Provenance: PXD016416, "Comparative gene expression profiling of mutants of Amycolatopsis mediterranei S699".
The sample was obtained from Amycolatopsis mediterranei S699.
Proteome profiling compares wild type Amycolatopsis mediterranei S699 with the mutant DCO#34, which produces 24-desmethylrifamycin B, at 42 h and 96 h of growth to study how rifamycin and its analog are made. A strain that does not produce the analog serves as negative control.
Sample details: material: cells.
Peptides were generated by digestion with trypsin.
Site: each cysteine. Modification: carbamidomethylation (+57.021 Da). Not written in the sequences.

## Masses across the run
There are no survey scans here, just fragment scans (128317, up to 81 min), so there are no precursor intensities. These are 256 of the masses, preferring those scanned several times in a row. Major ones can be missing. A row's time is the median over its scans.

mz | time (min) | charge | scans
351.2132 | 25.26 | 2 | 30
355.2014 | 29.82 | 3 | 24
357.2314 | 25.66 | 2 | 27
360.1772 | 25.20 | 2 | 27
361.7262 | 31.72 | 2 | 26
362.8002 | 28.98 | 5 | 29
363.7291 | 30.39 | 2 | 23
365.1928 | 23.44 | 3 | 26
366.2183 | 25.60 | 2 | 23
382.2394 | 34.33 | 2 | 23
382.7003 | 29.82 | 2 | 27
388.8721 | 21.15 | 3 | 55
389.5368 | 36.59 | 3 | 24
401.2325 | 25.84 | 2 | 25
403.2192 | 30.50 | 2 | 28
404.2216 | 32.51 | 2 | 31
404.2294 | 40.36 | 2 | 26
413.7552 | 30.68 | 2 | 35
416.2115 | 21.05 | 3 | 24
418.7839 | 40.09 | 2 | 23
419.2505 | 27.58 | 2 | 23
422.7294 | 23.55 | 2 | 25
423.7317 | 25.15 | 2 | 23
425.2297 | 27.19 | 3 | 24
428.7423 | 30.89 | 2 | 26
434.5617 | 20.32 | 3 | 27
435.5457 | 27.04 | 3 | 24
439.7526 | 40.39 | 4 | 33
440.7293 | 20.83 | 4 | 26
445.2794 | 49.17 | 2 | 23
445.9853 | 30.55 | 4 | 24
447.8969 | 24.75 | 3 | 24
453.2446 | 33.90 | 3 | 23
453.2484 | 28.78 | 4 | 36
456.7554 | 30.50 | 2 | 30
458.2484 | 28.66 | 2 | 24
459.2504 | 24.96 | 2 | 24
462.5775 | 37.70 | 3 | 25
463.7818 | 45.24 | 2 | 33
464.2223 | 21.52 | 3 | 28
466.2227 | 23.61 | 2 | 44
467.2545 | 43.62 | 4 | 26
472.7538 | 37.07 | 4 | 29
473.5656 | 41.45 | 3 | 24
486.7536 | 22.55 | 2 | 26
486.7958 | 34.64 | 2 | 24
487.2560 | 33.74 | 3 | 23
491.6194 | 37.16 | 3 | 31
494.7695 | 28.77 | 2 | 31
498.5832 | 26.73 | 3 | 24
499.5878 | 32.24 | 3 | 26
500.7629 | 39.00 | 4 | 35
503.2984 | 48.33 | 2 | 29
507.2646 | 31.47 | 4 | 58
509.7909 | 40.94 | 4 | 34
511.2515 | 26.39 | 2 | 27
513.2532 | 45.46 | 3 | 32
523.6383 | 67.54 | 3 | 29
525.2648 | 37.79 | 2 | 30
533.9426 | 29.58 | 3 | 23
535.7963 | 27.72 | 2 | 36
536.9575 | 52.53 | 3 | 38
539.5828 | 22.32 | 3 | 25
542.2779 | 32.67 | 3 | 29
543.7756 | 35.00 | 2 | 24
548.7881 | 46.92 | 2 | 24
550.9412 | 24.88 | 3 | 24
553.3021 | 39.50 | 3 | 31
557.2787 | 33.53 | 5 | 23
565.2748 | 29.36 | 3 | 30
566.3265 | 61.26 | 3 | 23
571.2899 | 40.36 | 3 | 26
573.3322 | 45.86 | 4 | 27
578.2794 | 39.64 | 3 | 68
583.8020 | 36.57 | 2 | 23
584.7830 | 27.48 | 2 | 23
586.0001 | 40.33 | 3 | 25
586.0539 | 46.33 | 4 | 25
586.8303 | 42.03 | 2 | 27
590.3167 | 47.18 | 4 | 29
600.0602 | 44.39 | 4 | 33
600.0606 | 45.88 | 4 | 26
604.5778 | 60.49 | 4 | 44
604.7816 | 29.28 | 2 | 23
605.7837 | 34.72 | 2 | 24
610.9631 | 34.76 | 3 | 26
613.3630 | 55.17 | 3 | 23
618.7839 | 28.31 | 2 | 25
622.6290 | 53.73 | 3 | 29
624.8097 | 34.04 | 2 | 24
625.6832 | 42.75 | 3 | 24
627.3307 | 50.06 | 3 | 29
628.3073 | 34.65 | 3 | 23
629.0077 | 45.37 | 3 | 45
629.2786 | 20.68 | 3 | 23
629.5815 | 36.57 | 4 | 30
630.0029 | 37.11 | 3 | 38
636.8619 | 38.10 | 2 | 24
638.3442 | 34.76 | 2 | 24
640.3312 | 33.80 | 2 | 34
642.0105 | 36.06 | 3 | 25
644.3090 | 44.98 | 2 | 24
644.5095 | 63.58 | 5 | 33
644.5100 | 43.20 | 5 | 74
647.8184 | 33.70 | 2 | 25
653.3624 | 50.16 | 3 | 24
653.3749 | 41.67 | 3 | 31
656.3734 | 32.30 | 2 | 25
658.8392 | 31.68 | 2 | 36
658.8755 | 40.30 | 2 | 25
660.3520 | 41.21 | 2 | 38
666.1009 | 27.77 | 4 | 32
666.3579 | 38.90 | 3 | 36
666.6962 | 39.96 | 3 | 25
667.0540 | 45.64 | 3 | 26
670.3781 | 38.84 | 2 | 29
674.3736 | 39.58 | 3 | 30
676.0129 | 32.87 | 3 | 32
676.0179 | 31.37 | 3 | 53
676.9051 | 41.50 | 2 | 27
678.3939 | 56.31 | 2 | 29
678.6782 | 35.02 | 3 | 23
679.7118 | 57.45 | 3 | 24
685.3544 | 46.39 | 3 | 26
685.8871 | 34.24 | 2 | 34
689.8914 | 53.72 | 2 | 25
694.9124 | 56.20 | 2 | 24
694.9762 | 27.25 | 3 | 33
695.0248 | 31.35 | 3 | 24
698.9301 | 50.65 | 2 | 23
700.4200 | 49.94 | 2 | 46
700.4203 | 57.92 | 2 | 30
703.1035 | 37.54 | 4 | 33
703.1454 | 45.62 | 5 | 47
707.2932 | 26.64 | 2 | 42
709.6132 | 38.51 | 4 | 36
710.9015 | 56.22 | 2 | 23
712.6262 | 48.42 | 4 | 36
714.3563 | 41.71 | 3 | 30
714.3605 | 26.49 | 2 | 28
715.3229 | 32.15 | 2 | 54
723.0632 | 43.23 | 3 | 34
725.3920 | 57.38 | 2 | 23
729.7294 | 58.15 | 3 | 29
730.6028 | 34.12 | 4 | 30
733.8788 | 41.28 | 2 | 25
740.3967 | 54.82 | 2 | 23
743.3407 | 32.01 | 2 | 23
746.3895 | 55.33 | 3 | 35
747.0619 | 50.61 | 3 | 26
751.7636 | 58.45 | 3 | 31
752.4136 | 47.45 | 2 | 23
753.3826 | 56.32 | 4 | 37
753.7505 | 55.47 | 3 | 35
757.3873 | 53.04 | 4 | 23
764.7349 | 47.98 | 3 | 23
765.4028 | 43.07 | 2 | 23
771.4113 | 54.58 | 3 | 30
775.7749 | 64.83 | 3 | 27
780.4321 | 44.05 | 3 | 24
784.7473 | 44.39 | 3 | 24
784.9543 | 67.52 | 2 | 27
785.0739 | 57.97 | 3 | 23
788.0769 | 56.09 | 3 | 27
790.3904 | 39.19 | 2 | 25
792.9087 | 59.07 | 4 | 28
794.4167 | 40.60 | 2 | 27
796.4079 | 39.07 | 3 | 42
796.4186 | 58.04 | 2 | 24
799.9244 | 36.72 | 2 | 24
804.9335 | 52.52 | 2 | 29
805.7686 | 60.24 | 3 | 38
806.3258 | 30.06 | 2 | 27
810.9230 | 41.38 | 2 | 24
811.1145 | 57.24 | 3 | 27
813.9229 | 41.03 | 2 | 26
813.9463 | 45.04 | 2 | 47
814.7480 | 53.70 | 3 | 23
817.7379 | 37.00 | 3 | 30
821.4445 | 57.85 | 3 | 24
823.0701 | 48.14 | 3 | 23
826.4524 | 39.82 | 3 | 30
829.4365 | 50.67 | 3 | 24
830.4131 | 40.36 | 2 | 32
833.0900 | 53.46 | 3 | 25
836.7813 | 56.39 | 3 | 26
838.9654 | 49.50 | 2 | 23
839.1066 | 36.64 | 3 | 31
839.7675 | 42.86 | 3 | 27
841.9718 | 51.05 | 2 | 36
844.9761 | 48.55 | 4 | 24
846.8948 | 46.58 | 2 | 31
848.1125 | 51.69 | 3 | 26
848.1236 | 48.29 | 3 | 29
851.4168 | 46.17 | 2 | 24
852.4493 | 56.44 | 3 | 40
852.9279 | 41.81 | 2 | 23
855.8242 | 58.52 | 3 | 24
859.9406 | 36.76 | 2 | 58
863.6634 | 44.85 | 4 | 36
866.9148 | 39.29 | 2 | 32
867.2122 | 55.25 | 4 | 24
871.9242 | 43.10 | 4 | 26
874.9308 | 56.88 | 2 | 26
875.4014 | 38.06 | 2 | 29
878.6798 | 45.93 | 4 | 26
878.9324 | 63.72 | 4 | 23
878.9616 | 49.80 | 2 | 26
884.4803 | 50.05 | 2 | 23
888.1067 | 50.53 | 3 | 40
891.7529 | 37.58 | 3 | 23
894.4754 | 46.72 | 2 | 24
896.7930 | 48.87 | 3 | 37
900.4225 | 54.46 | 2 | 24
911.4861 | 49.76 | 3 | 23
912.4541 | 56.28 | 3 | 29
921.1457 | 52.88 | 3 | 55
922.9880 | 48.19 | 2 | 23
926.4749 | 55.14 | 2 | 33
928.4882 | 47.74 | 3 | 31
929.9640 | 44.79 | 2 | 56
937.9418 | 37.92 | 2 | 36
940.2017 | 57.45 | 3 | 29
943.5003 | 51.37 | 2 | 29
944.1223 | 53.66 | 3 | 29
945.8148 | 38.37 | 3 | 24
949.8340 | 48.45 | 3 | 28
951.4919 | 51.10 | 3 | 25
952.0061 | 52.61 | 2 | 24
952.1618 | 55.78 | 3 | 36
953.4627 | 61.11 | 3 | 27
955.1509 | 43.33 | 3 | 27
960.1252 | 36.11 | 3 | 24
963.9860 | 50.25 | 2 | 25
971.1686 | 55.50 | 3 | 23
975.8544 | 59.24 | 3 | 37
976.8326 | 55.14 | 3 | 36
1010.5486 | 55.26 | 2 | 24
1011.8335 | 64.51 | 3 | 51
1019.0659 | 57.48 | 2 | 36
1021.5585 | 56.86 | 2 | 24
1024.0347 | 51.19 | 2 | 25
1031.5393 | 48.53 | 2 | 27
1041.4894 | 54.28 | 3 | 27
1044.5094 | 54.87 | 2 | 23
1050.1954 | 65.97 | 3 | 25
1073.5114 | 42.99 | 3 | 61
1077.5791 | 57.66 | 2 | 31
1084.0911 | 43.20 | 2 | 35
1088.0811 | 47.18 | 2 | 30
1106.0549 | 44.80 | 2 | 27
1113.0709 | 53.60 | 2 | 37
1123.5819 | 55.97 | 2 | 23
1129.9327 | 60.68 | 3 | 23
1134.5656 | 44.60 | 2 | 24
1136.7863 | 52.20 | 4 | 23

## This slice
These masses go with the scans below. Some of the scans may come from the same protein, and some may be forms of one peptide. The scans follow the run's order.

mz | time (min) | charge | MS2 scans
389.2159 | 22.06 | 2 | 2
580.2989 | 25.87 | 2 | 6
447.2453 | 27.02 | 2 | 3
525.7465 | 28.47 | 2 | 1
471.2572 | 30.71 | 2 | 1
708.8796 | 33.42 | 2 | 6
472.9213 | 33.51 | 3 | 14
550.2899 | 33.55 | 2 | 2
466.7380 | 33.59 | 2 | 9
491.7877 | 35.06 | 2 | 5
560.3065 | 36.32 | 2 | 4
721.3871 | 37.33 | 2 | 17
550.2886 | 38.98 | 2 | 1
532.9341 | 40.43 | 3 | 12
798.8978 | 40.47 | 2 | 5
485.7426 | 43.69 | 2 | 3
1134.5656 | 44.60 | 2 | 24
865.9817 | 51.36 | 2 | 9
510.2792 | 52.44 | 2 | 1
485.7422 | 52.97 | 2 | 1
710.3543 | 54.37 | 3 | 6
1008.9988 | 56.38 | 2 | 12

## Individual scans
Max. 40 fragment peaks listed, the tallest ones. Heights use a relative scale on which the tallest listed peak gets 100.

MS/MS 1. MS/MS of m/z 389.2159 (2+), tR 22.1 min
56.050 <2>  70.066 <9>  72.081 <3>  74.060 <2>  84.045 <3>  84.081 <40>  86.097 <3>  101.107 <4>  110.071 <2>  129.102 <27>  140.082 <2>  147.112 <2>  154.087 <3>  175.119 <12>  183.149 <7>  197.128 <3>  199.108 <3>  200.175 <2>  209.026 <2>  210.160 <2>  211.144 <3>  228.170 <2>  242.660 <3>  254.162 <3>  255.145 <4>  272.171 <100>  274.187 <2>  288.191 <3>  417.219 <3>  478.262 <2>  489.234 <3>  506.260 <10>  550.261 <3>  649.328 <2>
Sequences that fit: unidentified

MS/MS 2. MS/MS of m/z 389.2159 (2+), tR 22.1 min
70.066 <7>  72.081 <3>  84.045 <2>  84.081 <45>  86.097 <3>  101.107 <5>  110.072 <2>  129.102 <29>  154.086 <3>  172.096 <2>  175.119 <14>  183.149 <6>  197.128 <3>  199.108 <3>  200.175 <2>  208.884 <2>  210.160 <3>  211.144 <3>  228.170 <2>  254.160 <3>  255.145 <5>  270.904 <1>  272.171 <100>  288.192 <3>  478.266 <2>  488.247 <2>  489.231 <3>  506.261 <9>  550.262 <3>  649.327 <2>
Sequences that fit: unidentified

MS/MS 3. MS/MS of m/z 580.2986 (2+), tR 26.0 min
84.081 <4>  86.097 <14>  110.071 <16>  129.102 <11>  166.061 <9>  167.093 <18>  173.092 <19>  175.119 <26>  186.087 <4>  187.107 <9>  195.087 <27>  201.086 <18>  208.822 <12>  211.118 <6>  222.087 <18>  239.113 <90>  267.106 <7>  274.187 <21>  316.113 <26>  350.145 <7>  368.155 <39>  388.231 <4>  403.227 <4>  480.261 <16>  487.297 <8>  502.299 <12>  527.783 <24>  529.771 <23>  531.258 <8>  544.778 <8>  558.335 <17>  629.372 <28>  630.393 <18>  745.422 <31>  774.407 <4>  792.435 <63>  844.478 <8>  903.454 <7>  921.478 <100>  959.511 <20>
Sequences that fit:
  THEYAAVAAAR | 99%
Labelled peaks: [(175.119, "y1"), (388.231, "y4"), (487.297, "y5"), (558.335, "y6"), (629.372, "y7"), (792.435, "y8"), (921.478, "y9"), (529.771, "y10^2+"), (239.113, "b2"), (368.155, "b3"), (350.145, "b3-H2O"), (211.118, "a2"), (267.106, "internal-HE"), (110.071, "imm H")]
Probably mixed in: AEDVDKVEVR (2+), giving b2 201.086, y2 274.187, b3 316.113, y3 403.227, y4 502.299, y5 630.393, y6 745.422, y8 959.511

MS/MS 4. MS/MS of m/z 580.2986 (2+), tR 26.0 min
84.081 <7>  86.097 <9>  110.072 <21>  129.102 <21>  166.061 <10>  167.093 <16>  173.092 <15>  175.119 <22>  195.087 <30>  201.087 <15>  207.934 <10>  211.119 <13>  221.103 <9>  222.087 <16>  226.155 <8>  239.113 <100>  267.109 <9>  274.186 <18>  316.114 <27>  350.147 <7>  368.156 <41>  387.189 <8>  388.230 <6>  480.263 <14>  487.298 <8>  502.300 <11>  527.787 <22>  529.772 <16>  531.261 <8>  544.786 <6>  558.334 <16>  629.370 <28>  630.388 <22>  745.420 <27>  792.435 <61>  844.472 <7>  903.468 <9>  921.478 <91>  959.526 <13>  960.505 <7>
The same precursor as scan 3 and at about the same time. Recurring here: scan 3's y1, y4, y5, y6, y7, y8, y9 and y10^2+.
Sequences that fit:
  THEYAAVAAAR | 99%
Labelled peaks: [(175.119, "y1"), (388.230, "y4"), (487.298, "y5"), (558.334, "y6"), (629.370, "y7"), (792.435, "y8"), (921.478, "y9"), (529.772, "y10^2+"), (239.113, "b2"), (368.156, "b3"), (903.468, "y9-H2O"), (221.103, "b2-H2O"), (350.147, "b3-H2O"), (211.119, "a2"), (267.109, "internal-HE"), (110.072, "imm H")]
Probably mixed in: AEDVDKVEVR (2+), giving b2 201.087, y2 274.186, b3 316.114, y4 502.300, y5 630.388, y6 745.420

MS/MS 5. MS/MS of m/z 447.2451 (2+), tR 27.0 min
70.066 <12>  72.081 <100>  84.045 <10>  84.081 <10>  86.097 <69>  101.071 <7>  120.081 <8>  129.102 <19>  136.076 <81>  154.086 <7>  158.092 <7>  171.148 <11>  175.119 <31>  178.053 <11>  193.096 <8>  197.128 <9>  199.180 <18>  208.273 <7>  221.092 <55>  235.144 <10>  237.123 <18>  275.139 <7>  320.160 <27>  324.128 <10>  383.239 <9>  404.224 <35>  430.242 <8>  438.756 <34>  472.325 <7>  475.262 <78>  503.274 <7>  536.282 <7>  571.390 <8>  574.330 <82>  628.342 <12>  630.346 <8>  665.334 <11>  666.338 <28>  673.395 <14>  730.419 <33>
Sequences that fit:
  YGVVAGTAR | 99%
Labelled peaks: [(175.119, "y1"), (404.224, "y4"), (475.262, "y5"), (574.330, "y6"), (673.395, "y7"), (730.419, "y8"), (221.092, "b2"), (320.160, "b3"), (158.092, "y1-NH3"), (193.096, "a2"), (72.081, "imm V"), (136.076, "imm Y")]

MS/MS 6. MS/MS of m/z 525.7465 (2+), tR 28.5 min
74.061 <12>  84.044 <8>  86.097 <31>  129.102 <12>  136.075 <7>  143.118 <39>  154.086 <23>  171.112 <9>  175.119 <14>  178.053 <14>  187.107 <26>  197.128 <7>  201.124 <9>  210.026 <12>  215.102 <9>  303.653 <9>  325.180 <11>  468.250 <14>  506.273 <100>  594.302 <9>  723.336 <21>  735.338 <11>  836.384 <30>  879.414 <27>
Sequences that fit:
  VDTGGDPSFR | 90%
Labelled peaks: [(175.119, "y1"), (506.273, "y4"), (735.338, "y7"), (836.384, "y8"), (215.102, "b2"), (187.107, "a2"), (74.061, "imm T")]

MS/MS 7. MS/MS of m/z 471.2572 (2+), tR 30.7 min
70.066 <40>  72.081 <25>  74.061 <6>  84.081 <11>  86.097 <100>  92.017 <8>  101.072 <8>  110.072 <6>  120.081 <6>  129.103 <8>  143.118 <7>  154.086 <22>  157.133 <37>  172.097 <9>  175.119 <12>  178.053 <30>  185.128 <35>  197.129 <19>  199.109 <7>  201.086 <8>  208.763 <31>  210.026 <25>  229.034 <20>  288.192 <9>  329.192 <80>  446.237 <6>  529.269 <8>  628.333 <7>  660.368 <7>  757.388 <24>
Sequences that fit:
  LAEALDPGR | 60%
Labelled peaks: [(175.119, "y1"), (329.192, "y3"), (628.333, "y6"), (757.388, "y7"), (185.128, "b2"), (157.133, "a2"), (201.086, "internal-AE"), (70.066, "imm P"), (86.097, "imm L/I")]

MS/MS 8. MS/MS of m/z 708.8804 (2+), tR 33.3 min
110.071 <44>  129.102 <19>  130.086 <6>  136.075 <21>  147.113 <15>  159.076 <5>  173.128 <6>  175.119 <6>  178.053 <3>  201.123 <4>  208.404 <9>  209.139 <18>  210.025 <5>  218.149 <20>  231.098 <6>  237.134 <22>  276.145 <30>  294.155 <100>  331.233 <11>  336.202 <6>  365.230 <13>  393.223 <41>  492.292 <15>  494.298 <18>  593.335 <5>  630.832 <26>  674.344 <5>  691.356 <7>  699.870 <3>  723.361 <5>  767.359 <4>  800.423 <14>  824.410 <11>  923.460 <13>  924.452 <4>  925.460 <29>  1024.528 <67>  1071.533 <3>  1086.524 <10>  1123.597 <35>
Sequences that fit:
  GVHVVTTNDYLAK | 99%
Labelled peaks: [(147.113, "y1"), (218.149, "y2"), (331.233, "y3"), (494.298, "y4"), (723.361, "y6"), (824.410, "y7"), (925.460, "y8"), (1024.528, "y9"), (1123.597, "y10"), (630.832, "y11^2+"), (294.155, "b3"), (393.223, "b4"), (492.292, "b5"), (593.335, "b6"), (923.460, "b9"), (1086.524, "b10"), (130.086, "y1-NH3"), (201.123, "y2-NH3"), (276.145, "b3-H2O"), (129.102, "a2"), (365.230, "a4"), (699.870, "precursor-H2O^2+"), (209.139, "internal-VH-CO"), (237.134, "internal-VH"), (336.202, "internal-VHV"), (110.071, "imm H"), (136.075, "imm Y")]

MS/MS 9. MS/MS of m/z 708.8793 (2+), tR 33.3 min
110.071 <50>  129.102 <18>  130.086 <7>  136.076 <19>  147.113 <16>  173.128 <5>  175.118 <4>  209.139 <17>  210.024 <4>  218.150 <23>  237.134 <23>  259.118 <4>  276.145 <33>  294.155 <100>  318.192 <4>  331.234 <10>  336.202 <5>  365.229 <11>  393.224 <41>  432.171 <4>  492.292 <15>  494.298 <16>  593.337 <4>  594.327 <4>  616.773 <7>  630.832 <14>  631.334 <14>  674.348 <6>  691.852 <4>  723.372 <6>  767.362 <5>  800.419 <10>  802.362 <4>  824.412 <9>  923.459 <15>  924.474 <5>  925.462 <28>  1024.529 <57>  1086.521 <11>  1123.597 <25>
The same precursor as scan 8 and at about the same time. Recurring here: that scan's y3, y4, y6, y7, y8, y9, y10 and y11^2+.
Sequences that fit:
  GVHVVTTNDYLAK | 99%
Labelled peaks: [(147.113, "y1"), (218.150, "y2"), (331.234, "y3"), (494.298, "y4"), (723.372, "y6"), (824.412, "y7"), (925.462, "y8"), (1024.529, "y9"), (1123.597, "y10"), (630.832, "y11^2+"), (294.155, "b3"), (393.224, "b4"), (492.292, "b5"), (593.337, "b6"), (923.459, "b9"), (1086.521, "b10"), (130.086, "y1-NH3"), (276.145, "b3-H2O"), (129.102, "a2"), (365.229, "a4"), (209.139, "internal-VH-CO"), (237.134, "internal-VH"), (336.202, "internal-VHV"), (432.171, "internal-TTND"), (110.071, "imm H"), (136.076, "imm Y"), (631.334, "y11^2+ M+1")]

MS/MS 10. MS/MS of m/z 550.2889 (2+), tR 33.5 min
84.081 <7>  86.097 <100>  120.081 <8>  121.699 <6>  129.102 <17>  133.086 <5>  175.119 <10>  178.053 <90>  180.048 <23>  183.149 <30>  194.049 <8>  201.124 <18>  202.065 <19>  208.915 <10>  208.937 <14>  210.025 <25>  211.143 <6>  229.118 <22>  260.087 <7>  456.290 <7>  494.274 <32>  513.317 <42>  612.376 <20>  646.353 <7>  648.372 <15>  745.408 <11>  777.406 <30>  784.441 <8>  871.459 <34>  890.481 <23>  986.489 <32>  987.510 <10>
Sequences that fit:
  IDSGDVGPLAR | 99%
Labelled peaks: [(175.119, "y1"), (456.290, "y4"), (513.317, "y5"), (612.376, "y6"), (784.441, "y8"), (871.459, "y9"), (986.489, "y10"), (229.118, "b2"), (201.124, "a2"), (183.149, "internal-PL-CO"), (211.143, "internal-PL"), (260.087, "internal-DSG"), (86.097, "imm L/I")]

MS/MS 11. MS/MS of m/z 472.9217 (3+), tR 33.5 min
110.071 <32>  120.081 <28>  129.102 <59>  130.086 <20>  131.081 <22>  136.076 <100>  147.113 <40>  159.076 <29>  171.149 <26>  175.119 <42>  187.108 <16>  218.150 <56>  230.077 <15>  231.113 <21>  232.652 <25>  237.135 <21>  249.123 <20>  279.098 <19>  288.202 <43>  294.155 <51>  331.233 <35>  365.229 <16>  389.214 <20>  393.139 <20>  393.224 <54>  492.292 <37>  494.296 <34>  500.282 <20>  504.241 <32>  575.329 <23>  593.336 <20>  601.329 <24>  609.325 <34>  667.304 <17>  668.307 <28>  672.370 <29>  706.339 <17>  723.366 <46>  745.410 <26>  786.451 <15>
Same neutral mass as scan 9, in a different charge state and at about the same time. Shared peaks include that scan's b4, b5, b6, y1, y2, y3, y4 and y6.
Sequences that fit:
  GVHVVTTNDYLAK | 99%
Labelled peaks: [(147.113, "y1"), (218.150, "y2"), (331.233, "y3"), (494.296, "y4"), (609.325, "y5"), (723.366, "y6"), (294.155, "b3"), (393.224, "b4"), (492.292, "b5"), (593.336, "b6"), (130.086, "y1-NH3"), (706.339, "y6-NH3"), (575.329, "b6-H2O"), (129.102, "a2"), (365.229, "a4"), (230.077, "internal-ND"), (237.135, "internal-VH"), (279.098, "internal-DY"), (393.139, "internal-NDY"), (110.071, "imm H"), (136.076, "imm Y")]

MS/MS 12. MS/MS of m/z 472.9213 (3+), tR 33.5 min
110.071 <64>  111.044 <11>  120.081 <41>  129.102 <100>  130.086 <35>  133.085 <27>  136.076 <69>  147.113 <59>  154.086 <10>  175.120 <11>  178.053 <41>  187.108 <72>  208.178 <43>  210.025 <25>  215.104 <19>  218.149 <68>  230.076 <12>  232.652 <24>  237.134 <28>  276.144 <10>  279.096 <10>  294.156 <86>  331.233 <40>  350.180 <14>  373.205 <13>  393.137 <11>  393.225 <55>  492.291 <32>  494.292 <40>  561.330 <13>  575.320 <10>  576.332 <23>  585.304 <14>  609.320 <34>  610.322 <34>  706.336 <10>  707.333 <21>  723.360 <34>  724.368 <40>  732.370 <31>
The same precursor as scan 11 and at about the same time. Recurring here: that scan's b4, b5, y1, y2, y3, y4, y5 and y6.
Sequences that fit:
  GVHVVTTNDYLAK | 99%
Labelled peaks: [(147.113, "y1"), (218.149, "y2"), (331.233, "y3"), (494.292, "y4"), (609.320, "y5"), (723.360, "y6"), (294.156, "b3"), (393.225, "b4"), (492.291, "b5"), (130.086, "y1-NH3"), (706.336, "y6-NH3"), (276.144, "b3-H2O"), (575.320, "b6-H2O"), (129.102, "a2"), (230.076, "internal-ND"), (237.134, "internal-VH"), (279.096, "internal-DY"), (393.137, "internal-NDY"), (110.071, "imm H"), (136.076, "imm Y")]

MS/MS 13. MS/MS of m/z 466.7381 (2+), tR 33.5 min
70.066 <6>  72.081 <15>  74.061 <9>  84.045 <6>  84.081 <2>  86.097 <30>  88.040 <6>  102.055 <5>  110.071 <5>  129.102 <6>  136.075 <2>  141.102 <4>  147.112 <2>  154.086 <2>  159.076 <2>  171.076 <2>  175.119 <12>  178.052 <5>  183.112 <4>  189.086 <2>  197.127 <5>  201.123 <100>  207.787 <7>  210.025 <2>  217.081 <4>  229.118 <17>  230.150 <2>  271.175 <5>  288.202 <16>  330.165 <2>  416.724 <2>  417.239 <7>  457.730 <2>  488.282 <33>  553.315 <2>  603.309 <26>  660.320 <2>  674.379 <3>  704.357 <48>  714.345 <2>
Sequences that fit:
  DLTDAELR | 99%
Labelled peaks: [(175.119, "y1"), (288.202, "y2"), (488.282, "y4"), (603.309, "y5"), (704.357, "y6"), (229.118, "b2"), (330.165, "b3"), (271.175, "y2-NH3"), (88.040, "a1"), (201.123, "a2"), (457.730, "precursor-H2O^2+"), (189.086, "internal-TD-CO"), (217.081, "internal-TD"), (74.061, "imm T"), (84.045, "imm E-H2O"), (86.097, "imm L/I"), (102.055, "imm E")]

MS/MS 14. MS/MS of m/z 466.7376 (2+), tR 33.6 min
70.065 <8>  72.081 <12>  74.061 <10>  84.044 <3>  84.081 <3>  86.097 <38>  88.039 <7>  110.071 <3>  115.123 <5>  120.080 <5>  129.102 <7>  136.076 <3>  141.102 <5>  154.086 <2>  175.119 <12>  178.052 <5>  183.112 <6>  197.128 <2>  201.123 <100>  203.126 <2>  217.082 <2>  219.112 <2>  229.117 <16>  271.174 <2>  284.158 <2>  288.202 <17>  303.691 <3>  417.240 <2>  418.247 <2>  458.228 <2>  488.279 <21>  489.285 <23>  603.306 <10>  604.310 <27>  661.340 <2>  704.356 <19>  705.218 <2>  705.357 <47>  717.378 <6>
Same precursor as scan 13 and at about the same time. Recurring here: that scan's b2, y1, y2, y4, y5 and y6.
Sequences that fit:
  DLTDAELR | 99%
Labelled peaks: [(175.119, "y1"), (288.202, "y2"), (417.240, "y3"), (488.279, "y4"), (603.306, "y5"), (704.356, "y6"), (229.117, "b2"), (271.174, "y2-NH3"), (88.039, "a1"), (201.123, "a2"), (458.228, "precursor-NH3^2+"), (217.082, "internal-TD"), (74.061, "imm T"), (84.044, "imm E-H2O"), (86.097, "imm L/I")]

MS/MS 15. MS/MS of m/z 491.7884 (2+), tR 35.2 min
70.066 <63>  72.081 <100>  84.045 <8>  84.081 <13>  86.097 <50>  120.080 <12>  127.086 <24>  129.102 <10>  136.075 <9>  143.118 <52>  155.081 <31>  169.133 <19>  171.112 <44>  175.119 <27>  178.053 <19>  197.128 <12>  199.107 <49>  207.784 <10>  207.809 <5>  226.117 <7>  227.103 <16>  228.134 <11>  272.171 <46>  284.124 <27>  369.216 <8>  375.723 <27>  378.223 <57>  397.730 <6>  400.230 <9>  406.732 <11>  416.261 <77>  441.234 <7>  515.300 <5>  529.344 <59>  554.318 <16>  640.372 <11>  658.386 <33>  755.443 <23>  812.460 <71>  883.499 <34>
Sequences that fit:
  VAGPELGAIR | 99%
Labelled peaks: [(175.119, "y1"), (416.261, "y4"), (529.344, "y5"), (658.386, "y6"), (755.443, "y7"), (378.223, "y7^2+"), (812.460, "y8"), (406.732, "y8^2+"), (883.499, "y9"), (171.112, "b2"), (228.134, "b3"), (640.372, "y6-H2O"), (369.216, "y7-H2O^2+"), (397.730, "y8-H2O^2+"), (143.118, "a2"), (127.086, "internal-GP-CO"), (155.081, "internal-GP"), (199.107, "internal-PE-CO"), (226.117, "internal-AGP"), (227.103, "internal-PE"), (284.124, "internal-GPE"), (70.066, "imm P"), (72.081, "imm V"), (84.045, "imm E-H2O"), (86.097, "imm L/I")]

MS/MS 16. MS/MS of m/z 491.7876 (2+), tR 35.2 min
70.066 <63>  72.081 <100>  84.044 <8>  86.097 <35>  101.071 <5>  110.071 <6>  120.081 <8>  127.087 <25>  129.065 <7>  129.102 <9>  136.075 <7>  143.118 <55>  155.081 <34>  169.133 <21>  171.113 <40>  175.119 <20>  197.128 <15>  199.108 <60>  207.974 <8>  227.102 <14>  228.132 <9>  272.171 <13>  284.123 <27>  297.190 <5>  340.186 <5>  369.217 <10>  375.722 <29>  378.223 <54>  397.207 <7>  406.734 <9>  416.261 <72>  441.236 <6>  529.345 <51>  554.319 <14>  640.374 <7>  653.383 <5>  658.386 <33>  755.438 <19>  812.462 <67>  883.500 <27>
The same precursor as scan 15 and at about the same time. Shared peaks include that scan's y4, y5, y6, y7, y7^2+, y8, y8^2+ and y9.
Sequences that fit:
  VAGPELGAIR | 99%
Labelled peaks: [(175.119, "y1"), (416.261, "y4"), (529.345, "y5"), (658.386, "y6"), (755.438, "y7"), (378.223, "y7^2+"), (812.462, "y8"), (406.734, "y8^2+"), (883.500, "y9"), (171.113, "b2"), (228.132, "b3"), (640.374, "y6-H2O"), (369.217, "y7-H2O^2+"), (143.118, "a2"), (101.071, "internal-AG-CO"), (127.087, "internal-GP-CO"), (129.065, "internal-AG"), (155.081, "internal-GP"), (199.108, "internal-PE-CO"), (227.102, "internal-PE"), (284.123, "internal-GPE"), (340.186, "internal-PEL"), (397.207, "internal-GPEL"), (70.066, "imm P"), (72.081, "imm V"), (84.044, "imm E-H2O"), (86.097, "imm L/I")]

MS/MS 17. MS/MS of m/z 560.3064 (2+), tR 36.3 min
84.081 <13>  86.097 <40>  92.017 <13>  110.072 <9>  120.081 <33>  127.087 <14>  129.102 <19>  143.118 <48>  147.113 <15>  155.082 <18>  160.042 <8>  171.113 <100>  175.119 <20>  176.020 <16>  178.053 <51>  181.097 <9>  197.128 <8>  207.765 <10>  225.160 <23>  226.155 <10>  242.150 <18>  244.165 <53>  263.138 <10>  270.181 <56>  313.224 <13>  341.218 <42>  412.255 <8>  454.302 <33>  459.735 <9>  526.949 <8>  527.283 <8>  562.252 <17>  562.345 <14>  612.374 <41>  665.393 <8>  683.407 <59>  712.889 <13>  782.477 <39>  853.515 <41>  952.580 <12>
Sequences that fit: unassigned

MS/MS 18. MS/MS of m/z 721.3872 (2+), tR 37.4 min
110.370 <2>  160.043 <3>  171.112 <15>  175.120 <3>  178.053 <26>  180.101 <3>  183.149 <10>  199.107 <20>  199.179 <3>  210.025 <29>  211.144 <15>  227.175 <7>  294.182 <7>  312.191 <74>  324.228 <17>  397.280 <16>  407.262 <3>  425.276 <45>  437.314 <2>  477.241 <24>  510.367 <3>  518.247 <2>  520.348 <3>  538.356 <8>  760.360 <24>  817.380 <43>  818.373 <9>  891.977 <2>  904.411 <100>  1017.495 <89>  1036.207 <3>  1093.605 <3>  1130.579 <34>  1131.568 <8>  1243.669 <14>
Sequences that fit:
  TPLIISGPADQSSR | 99%
Labelled peaks: [(175.120, "y1"), (477.241, "y4"), (760.360, "y7"), (817.380, "y8"), (904.411, "y9"), (1017.495, "y10"), (1130.579, "y11"), (1243.669, "y12"), (199.107, "b2"), (312.191, "b3"), (425.276, "b4"), (538.356, "b5"), (294.182, "b3-H2O"), (407.262, "b4-H2O"), (520.348, "b5-H2O"), (171.112, "a2"), (397.280, "a4"), (510.367, "a5"), (183.149, "internal-PL-CO"), (199.179, "internal-LI-CO"), (211.144, "internal-PL"), (227.175, "internal-LI"), (324.228, "internal-PLI"), (437.314, "internal-PLII")]

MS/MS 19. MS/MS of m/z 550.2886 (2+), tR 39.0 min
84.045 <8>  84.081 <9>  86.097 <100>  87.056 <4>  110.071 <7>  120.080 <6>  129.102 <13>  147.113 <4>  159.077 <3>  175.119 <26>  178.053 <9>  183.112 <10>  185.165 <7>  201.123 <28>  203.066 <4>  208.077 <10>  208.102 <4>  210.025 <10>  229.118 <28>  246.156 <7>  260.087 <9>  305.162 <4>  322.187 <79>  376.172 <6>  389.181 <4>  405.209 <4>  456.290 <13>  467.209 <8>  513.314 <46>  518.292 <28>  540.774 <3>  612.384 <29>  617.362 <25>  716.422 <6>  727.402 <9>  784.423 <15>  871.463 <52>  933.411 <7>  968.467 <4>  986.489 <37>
The same precursor as scan 10, but 5 min later. The peaks in common include scan 10's b2, y1, y4, y5, y6, y8, y9 and y10.
Sequences that fit:
  IDSGDVGPLAR | 99%
Labelled peaks: [(175.119, "y1"), (246.156, "y2"), (456.290, "y4"), (513.314, "y5"), (612.384, "y6"), (727.402, "y7"), (784.423, "y8"), (871.463, "y9"), (986.489, "y10"), (229.118, "b2"), (201.123, "a2"), (203.066, "internal-DS"), (260.087, "internal-DSG"), (86.097, "imm L/I")]

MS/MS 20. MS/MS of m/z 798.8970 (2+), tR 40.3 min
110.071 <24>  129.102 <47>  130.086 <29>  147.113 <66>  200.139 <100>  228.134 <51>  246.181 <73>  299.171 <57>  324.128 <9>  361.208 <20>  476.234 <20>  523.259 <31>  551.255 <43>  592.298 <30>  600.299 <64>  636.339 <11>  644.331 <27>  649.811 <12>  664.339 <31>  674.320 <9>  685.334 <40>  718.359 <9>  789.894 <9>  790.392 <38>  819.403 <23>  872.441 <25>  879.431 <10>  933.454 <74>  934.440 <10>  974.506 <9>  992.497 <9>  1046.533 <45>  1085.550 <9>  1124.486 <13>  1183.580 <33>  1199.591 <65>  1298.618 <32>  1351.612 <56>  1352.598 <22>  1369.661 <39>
Sequences that fit:
  NIADHINTLEDDVK | 99%
Labelled peaks: [(147.113, "y1"), (246.181, "y2"), (361.208, "y3"), (476.234, "y4"), (718.359, "y6"), (819.403, "y7"), (933.454, "y8"), (1046.533, "y9"), (1183.580, "y10"), (592.298, "y10^2+"), (1298.618, "y11"), (649.811, "y11^2+"), (1369.661, "y12"), (685.334, "y12^2+"), (228.134, "b2"), (299.171, "b3"), (551.255, "b5"), (664.339, "b6"), (879.431, "b8"), (1351.612, "b12"), (129.102, "y1-H2O"), (130.086, "y1-NH3"), (974.506, "b9-H2O"), (200.139, "a2"), (523.259, "a5"), (789.894, "precursor-H2O^2+"), (790.392, "precursor-NH3^2+"), (324.128, "internal-ADH"), (110.071, "imm H")]

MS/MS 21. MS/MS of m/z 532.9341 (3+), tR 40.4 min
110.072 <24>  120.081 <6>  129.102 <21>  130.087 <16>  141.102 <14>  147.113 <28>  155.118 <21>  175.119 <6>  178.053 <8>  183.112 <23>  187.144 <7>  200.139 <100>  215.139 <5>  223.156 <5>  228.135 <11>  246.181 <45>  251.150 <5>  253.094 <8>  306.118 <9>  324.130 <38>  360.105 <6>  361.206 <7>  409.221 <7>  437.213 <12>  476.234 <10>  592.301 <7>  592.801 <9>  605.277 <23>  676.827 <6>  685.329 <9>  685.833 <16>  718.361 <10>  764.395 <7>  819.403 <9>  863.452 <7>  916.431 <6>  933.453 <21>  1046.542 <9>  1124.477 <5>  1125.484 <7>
The same neutral mass as scan 20, at another charge and at about the same time. Recurring here: scan 20's y3, y4, y6, y7, y8, y9, y10^2+ and y12^2+.
Sequences that fit:
  NIADHINTLEDDVK | 99%
Labelled peaks: [(147.113, "y1"), (246.181, "y2"), (361.206, "y3"), (476.234, "y4"), (605.277, "y5"), (718.361, "y6"), (819.403, "y7"), (933.453, "y8"), (1046.542, "y9"), (592.301, "y10^2+"), (685.329, "y12^2+"), (228.135, "b2"), (129.102, "y1-H2O"), (130.087, "y1-NH3"), (916.431, "y8-NH3"), (200.139, "a2"), (187.144, "internal-TL-CO"), (215.139, "internal-TL"), (223.156, "internal-HI-CO"), (251.150, "internal-HI"), (253.094, "internal-DH"), (324.130, "internal-ADH"), (360.105, "internal-EDD"), (437.213, "internal-IADH"), (110.072, "imm H"), (592.801, "y10^2+ M+1")]

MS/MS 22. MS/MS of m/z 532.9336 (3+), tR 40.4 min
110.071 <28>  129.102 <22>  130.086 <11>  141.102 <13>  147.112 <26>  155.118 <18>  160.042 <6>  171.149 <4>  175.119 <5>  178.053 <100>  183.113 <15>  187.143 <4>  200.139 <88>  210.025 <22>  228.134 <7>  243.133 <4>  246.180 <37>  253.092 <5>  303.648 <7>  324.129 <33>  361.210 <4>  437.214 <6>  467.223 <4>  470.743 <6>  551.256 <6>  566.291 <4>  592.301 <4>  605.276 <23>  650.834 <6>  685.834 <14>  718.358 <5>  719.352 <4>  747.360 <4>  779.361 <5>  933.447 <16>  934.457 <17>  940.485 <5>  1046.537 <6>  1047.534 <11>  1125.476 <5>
The same neutral mass as scan 20, in a different charge state and at about the same time. Shared peaks include scan 20's b5, y1, y2, y3, y6, y8, y9 and y10^2+.
Sequences that fit:
  NIADHINTLEDDVK | 99%
Labelled peaks: [(147.112, "y1"), (246.180, "y2"), (361.210, "y3"), (605.276, "y5"), (718.358, "y6"), (933.447, "y8"), (467.223, "y8^2+"), (1046.537, "y9"), (592.301, "y10^2+"), (228.134, "b2"), (551.256, "b5"), (129.102, "y1-H2O"), (130.086, "y1-NH3"), (200.139, "a2"), (243.133, "internal-LE"), (253.092, "internal-DH"), (324.129, "internal-ADH"), (437.214, "internal-IADH"), (110.071, "imm H"), (934.457, "y8 M+1")]

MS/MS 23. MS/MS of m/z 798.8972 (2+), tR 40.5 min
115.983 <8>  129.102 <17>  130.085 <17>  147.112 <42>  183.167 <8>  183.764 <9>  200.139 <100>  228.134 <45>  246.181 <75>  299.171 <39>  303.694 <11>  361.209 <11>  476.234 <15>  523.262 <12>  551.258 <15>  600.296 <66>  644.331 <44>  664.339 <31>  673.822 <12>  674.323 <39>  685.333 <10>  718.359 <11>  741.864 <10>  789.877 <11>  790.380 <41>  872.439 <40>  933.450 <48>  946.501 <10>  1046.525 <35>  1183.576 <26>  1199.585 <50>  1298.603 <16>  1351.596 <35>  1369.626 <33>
Same precursor as scan 20 and at about the same time. The peaks in common include that scan's y3, y4, y6, y8, y9, y10, y11 and y12^2+.
Sequences that fit:
  NIADHINTLEDDVK | 99%
Labelled peaks: [(147.112, "y1"), (246.181, "y2"), (361.209, "y3"), (476.234, "y4"), (718.359, "y6"), (933.450, "y8"), (1046.525, "y9"), (1183.576, "y10"), (1298.603, "y11"), (685.333, "y12^2+"), (741.864, "y13^2+"), (228.134, "b2"), (299.171, "b3"), (551.258, "b5"), (664.339, "b6"), (1351.596, "b12"), (129.102, "y1-H2O"), (130.085, "y1-NH3"), (200.139, "a2"), (523.262, "a5"), (790.380, "precursor-NH3^2+")]

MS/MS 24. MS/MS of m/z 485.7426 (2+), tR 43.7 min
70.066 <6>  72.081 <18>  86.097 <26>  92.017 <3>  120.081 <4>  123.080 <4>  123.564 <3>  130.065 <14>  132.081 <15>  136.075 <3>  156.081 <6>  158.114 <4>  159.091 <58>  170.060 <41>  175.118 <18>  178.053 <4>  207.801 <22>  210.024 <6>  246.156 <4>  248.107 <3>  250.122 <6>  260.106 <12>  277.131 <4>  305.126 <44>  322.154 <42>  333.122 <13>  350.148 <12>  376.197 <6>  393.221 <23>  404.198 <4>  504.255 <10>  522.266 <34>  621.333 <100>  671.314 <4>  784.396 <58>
Sequences that fit:
  WYVEFAR | 99%
Labelled peaks: [(175.118, "y1"), (246.156, "y2"), (393.221, "y3"), (522.266, "y4"), (621.333, "y5"), (784.396, "y6"), (350.148, "b2"), (376.197, "y3-NH3"), (504.255, "y4-H2O"), (322.154, "a2"), (72.081, "imm V"), (120.081, "imm F"), (136.075, "imm Y"), (159.091, "imm W")]

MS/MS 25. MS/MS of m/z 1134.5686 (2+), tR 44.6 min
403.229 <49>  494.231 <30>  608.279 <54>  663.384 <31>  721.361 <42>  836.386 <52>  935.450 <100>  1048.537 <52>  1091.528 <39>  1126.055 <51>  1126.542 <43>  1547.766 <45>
Sequences that fit: no peptide assigned

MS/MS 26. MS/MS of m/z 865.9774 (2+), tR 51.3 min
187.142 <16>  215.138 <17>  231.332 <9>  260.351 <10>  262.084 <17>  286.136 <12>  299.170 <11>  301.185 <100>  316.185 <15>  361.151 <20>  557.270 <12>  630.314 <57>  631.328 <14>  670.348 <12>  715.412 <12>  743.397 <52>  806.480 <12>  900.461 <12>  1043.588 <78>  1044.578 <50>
Sequences that fit:
  TLTCVLPAYLNAIPGK | 90%
Labelled peaks: [(301.185, "y3"), (1043.588, "y10"), (215.138, "b2"), (316.185, "b3"), (557.270, "b5-H2O"), (670.348, "b6-H2O"), (187.142, "a2"), (262.084, "internal-TC"), (299.170, "internal-LNA"), (361.151, "internal-TCV")]

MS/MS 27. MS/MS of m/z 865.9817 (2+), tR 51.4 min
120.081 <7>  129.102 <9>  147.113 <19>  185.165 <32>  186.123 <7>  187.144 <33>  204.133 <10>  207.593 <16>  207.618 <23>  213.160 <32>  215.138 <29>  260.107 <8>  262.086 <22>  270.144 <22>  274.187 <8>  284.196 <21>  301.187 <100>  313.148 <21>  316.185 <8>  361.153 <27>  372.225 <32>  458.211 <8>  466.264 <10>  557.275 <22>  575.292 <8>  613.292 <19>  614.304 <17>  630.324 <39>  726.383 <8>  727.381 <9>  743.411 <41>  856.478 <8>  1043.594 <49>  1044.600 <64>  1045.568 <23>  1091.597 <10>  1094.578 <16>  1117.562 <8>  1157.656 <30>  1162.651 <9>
The same precursor as scan 26 and at about the same time. The peaks in common include scan 26's b2, b3, y3 and y10.
Sequences that fit:
  TLTCVLPAYLNAIPGK | 90%
Labelled peaks: [(147.113, "y1"), (204.133, "y2"), (301.187, "y3"), (1043.594, "y10"), (215.138, "b2"), (316.185, "b3"), (575.292, "b5"), (129.102, "y1-H2O"), (186.123, "y2-H2O"), (458.211, "b4-H2O"), (557.275, "b5-H2O"), (187.144, "a2"), (361.153, "internal-TCV"), (630.324, "internal-PAYLNA"), (1044.600, "y10 M+1")]

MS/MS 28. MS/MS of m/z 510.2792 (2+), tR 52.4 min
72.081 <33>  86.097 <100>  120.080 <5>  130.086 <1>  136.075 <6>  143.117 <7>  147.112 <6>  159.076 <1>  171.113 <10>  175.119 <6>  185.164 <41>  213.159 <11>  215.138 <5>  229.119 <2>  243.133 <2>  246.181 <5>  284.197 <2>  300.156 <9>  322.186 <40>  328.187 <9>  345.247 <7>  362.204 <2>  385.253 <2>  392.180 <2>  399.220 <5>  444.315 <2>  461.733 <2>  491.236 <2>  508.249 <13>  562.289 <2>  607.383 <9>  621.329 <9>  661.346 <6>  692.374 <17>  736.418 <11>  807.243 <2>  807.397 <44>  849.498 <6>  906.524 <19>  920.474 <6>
Sequences that fit:
  VLDAIADFR | 99%
Labelled peaks: [(175.119, "y1"), (322.186, "y2"), (508.249, "y4"), (621.329, "y5"), (692.374, "y6"), (807.397, "y7"), (920.474, "y8"), (213.159, "b2"), (328.187, "b3"), (399.220, "b4"), (185.164, "a2"), (229.119, "internal-LD"), (300.156, "internal-LDA"), (72.081, "imm V"), (86.097, "imm L/I"), (120.080, "imm F")]
Probably mixed in: LGLEYVVVK (2+), giving y1 147.112, b2 171.113, y2 246.181, b3 284.197, y3 345.247, y4 444.315, y5 607.383, y6 736.418, y8 906.524

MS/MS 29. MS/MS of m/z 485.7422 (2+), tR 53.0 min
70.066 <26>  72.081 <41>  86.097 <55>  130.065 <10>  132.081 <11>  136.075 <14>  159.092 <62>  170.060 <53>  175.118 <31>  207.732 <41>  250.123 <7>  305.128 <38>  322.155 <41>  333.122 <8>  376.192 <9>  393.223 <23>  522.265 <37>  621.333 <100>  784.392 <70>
Same precursor as scan 24, but 9 min later. The peaks in common include scan 24's y1, y3, y4, y5 and y6.
Sequences that fit:
  WYVEFAR | 99%
Labelled peaks: [(175.118, "y1"), (393.223, "y3"), (522.265, "y4"), (621.333, "y5"), (784.392, "y6"), (376.192, "y3-NH3"), (322.155, "a2"), (72.081, "imm V"), (136.075, "imm Y"), (159.092, "imm W")]

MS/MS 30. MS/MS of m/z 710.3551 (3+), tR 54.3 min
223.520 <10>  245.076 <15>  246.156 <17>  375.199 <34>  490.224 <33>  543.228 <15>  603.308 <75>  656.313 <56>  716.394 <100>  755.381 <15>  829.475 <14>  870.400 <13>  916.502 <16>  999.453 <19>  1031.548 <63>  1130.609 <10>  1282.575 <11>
Sequences that fit:
  GHNYAIVDEVDSILIDEAR | 99%
Labelled peaks: [(246.156, "y2"), (375.199, "y3"), (490.224, "y4"), (603.308, "y5"), (716.394, "y6"), (829.475, "y7"), (916.502, "y8"), (1031.548, "y9"), (1130.609, "y10"), (543.228, "b5"), (656.313, "b6"), (755.381, "b7"), (870.400, "b8"), (999.453, "b9"), (1282.575, "b12-H2O"), (245.076, "internal-DE")]

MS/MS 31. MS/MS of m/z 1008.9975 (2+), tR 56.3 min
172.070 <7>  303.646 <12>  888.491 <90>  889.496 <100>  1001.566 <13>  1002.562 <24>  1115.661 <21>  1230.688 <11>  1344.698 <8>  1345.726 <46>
Sequences that fit:
  NGDGESLDDLLPEAFAVVR | 60%
Labelled peaks: [(888.491, "y8"), (1001.566, "y9"), (1344.698, "y12"), (172.070, "b2"), (889.496, "y8 M+1")]

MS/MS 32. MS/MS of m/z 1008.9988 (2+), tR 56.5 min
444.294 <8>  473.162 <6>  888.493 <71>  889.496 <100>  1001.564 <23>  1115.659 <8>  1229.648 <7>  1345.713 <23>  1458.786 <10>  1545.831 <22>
Sequences that fit:
  NGDGESLDDLLPEAFAVVR | 60%
Labelled peaks: [(444.294, "y4"), (888.493, "y8"), (1001.564, "y9"), (473.162, "b5")]

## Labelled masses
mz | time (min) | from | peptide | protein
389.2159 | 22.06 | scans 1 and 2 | not assigned | -
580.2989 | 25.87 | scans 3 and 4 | THEYAAVAAAR | Nicotinate phosphoribosyltransferase (A0A9R0P4V8)
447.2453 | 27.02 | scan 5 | YGVVAGTAR | Nicotinate phosphoribosyltransferase (A0A9R0P4V8)
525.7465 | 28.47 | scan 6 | VDTGGDPSFR | Non-ribosomal peptide synthetase (A0A9R0UA93)
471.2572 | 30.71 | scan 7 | LAEALDPGR (uncertain) | Non-ribosomal peptide synthetase (A0A9R0UA93), if the peptide is right
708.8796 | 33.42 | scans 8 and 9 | GVHVVTTNDYLAK | secA
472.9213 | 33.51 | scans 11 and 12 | GVHVVTTNDYLAK | secA
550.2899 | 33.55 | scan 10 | IDSGDVGPLAR | Nicotinate phosphoribosyltransferase (A0A9R0P4V8)
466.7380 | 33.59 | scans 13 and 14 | DLTDAELR | secA
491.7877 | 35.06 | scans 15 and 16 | VAGPELGAIR | Nicotinate phosphoribosyltransferase (A0A9R0P4V8)
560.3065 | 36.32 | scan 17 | not assigned | -
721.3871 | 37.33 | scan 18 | TPLIISGPADQSSR | secA
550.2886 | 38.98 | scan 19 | IDSGDVGPLAR | Nicotinate phosphoribosyltransferase (A0A9R0P4V8)
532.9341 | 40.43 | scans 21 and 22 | NIADHINTLEDDVK | secA
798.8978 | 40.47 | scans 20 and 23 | NIADHINTLEDDVK | secA
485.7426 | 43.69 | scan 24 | WYVEFAR | secA
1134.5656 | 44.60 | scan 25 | not assigned | -
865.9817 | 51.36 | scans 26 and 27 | TLTCVLPAYLNAIPGK | secA
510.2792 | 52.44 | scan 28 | VLDAIADFR | Nicotinate phosphoribosyltransferase (A0A9R0P4V8)
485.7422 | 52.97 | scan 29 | WYVEFAR | secA
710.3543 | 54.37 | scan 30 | GHNYAIVDEVDSILIDEAR | secA
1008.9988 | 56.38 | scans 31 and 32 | NGDGESLDDLLPEAFAVVR (uncertain) | secA, if the peptide is right

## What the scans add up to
- Scans 3, 4, 5, 10, 15, 16, 19 and 28: 5 peptides of Nicotinate phosphoribosyltransferase (RAM_39655, A0A9R0P4V8). These scans cover residues 51-68, 166-176 and 248-268 of its 433 residues.
- Scans 8, 9, 11, 12, 13, 14, 18, 20, 21, 22, 23, 24, 26, 27, 29 and 30: 7 peptides of Protein translocase subunit SecA (secA, A0A9R0UD92). These scans cover residues 20-41, 106-134 and 199-238 of its 964 residues. Scans 31 and 32 may belong here too.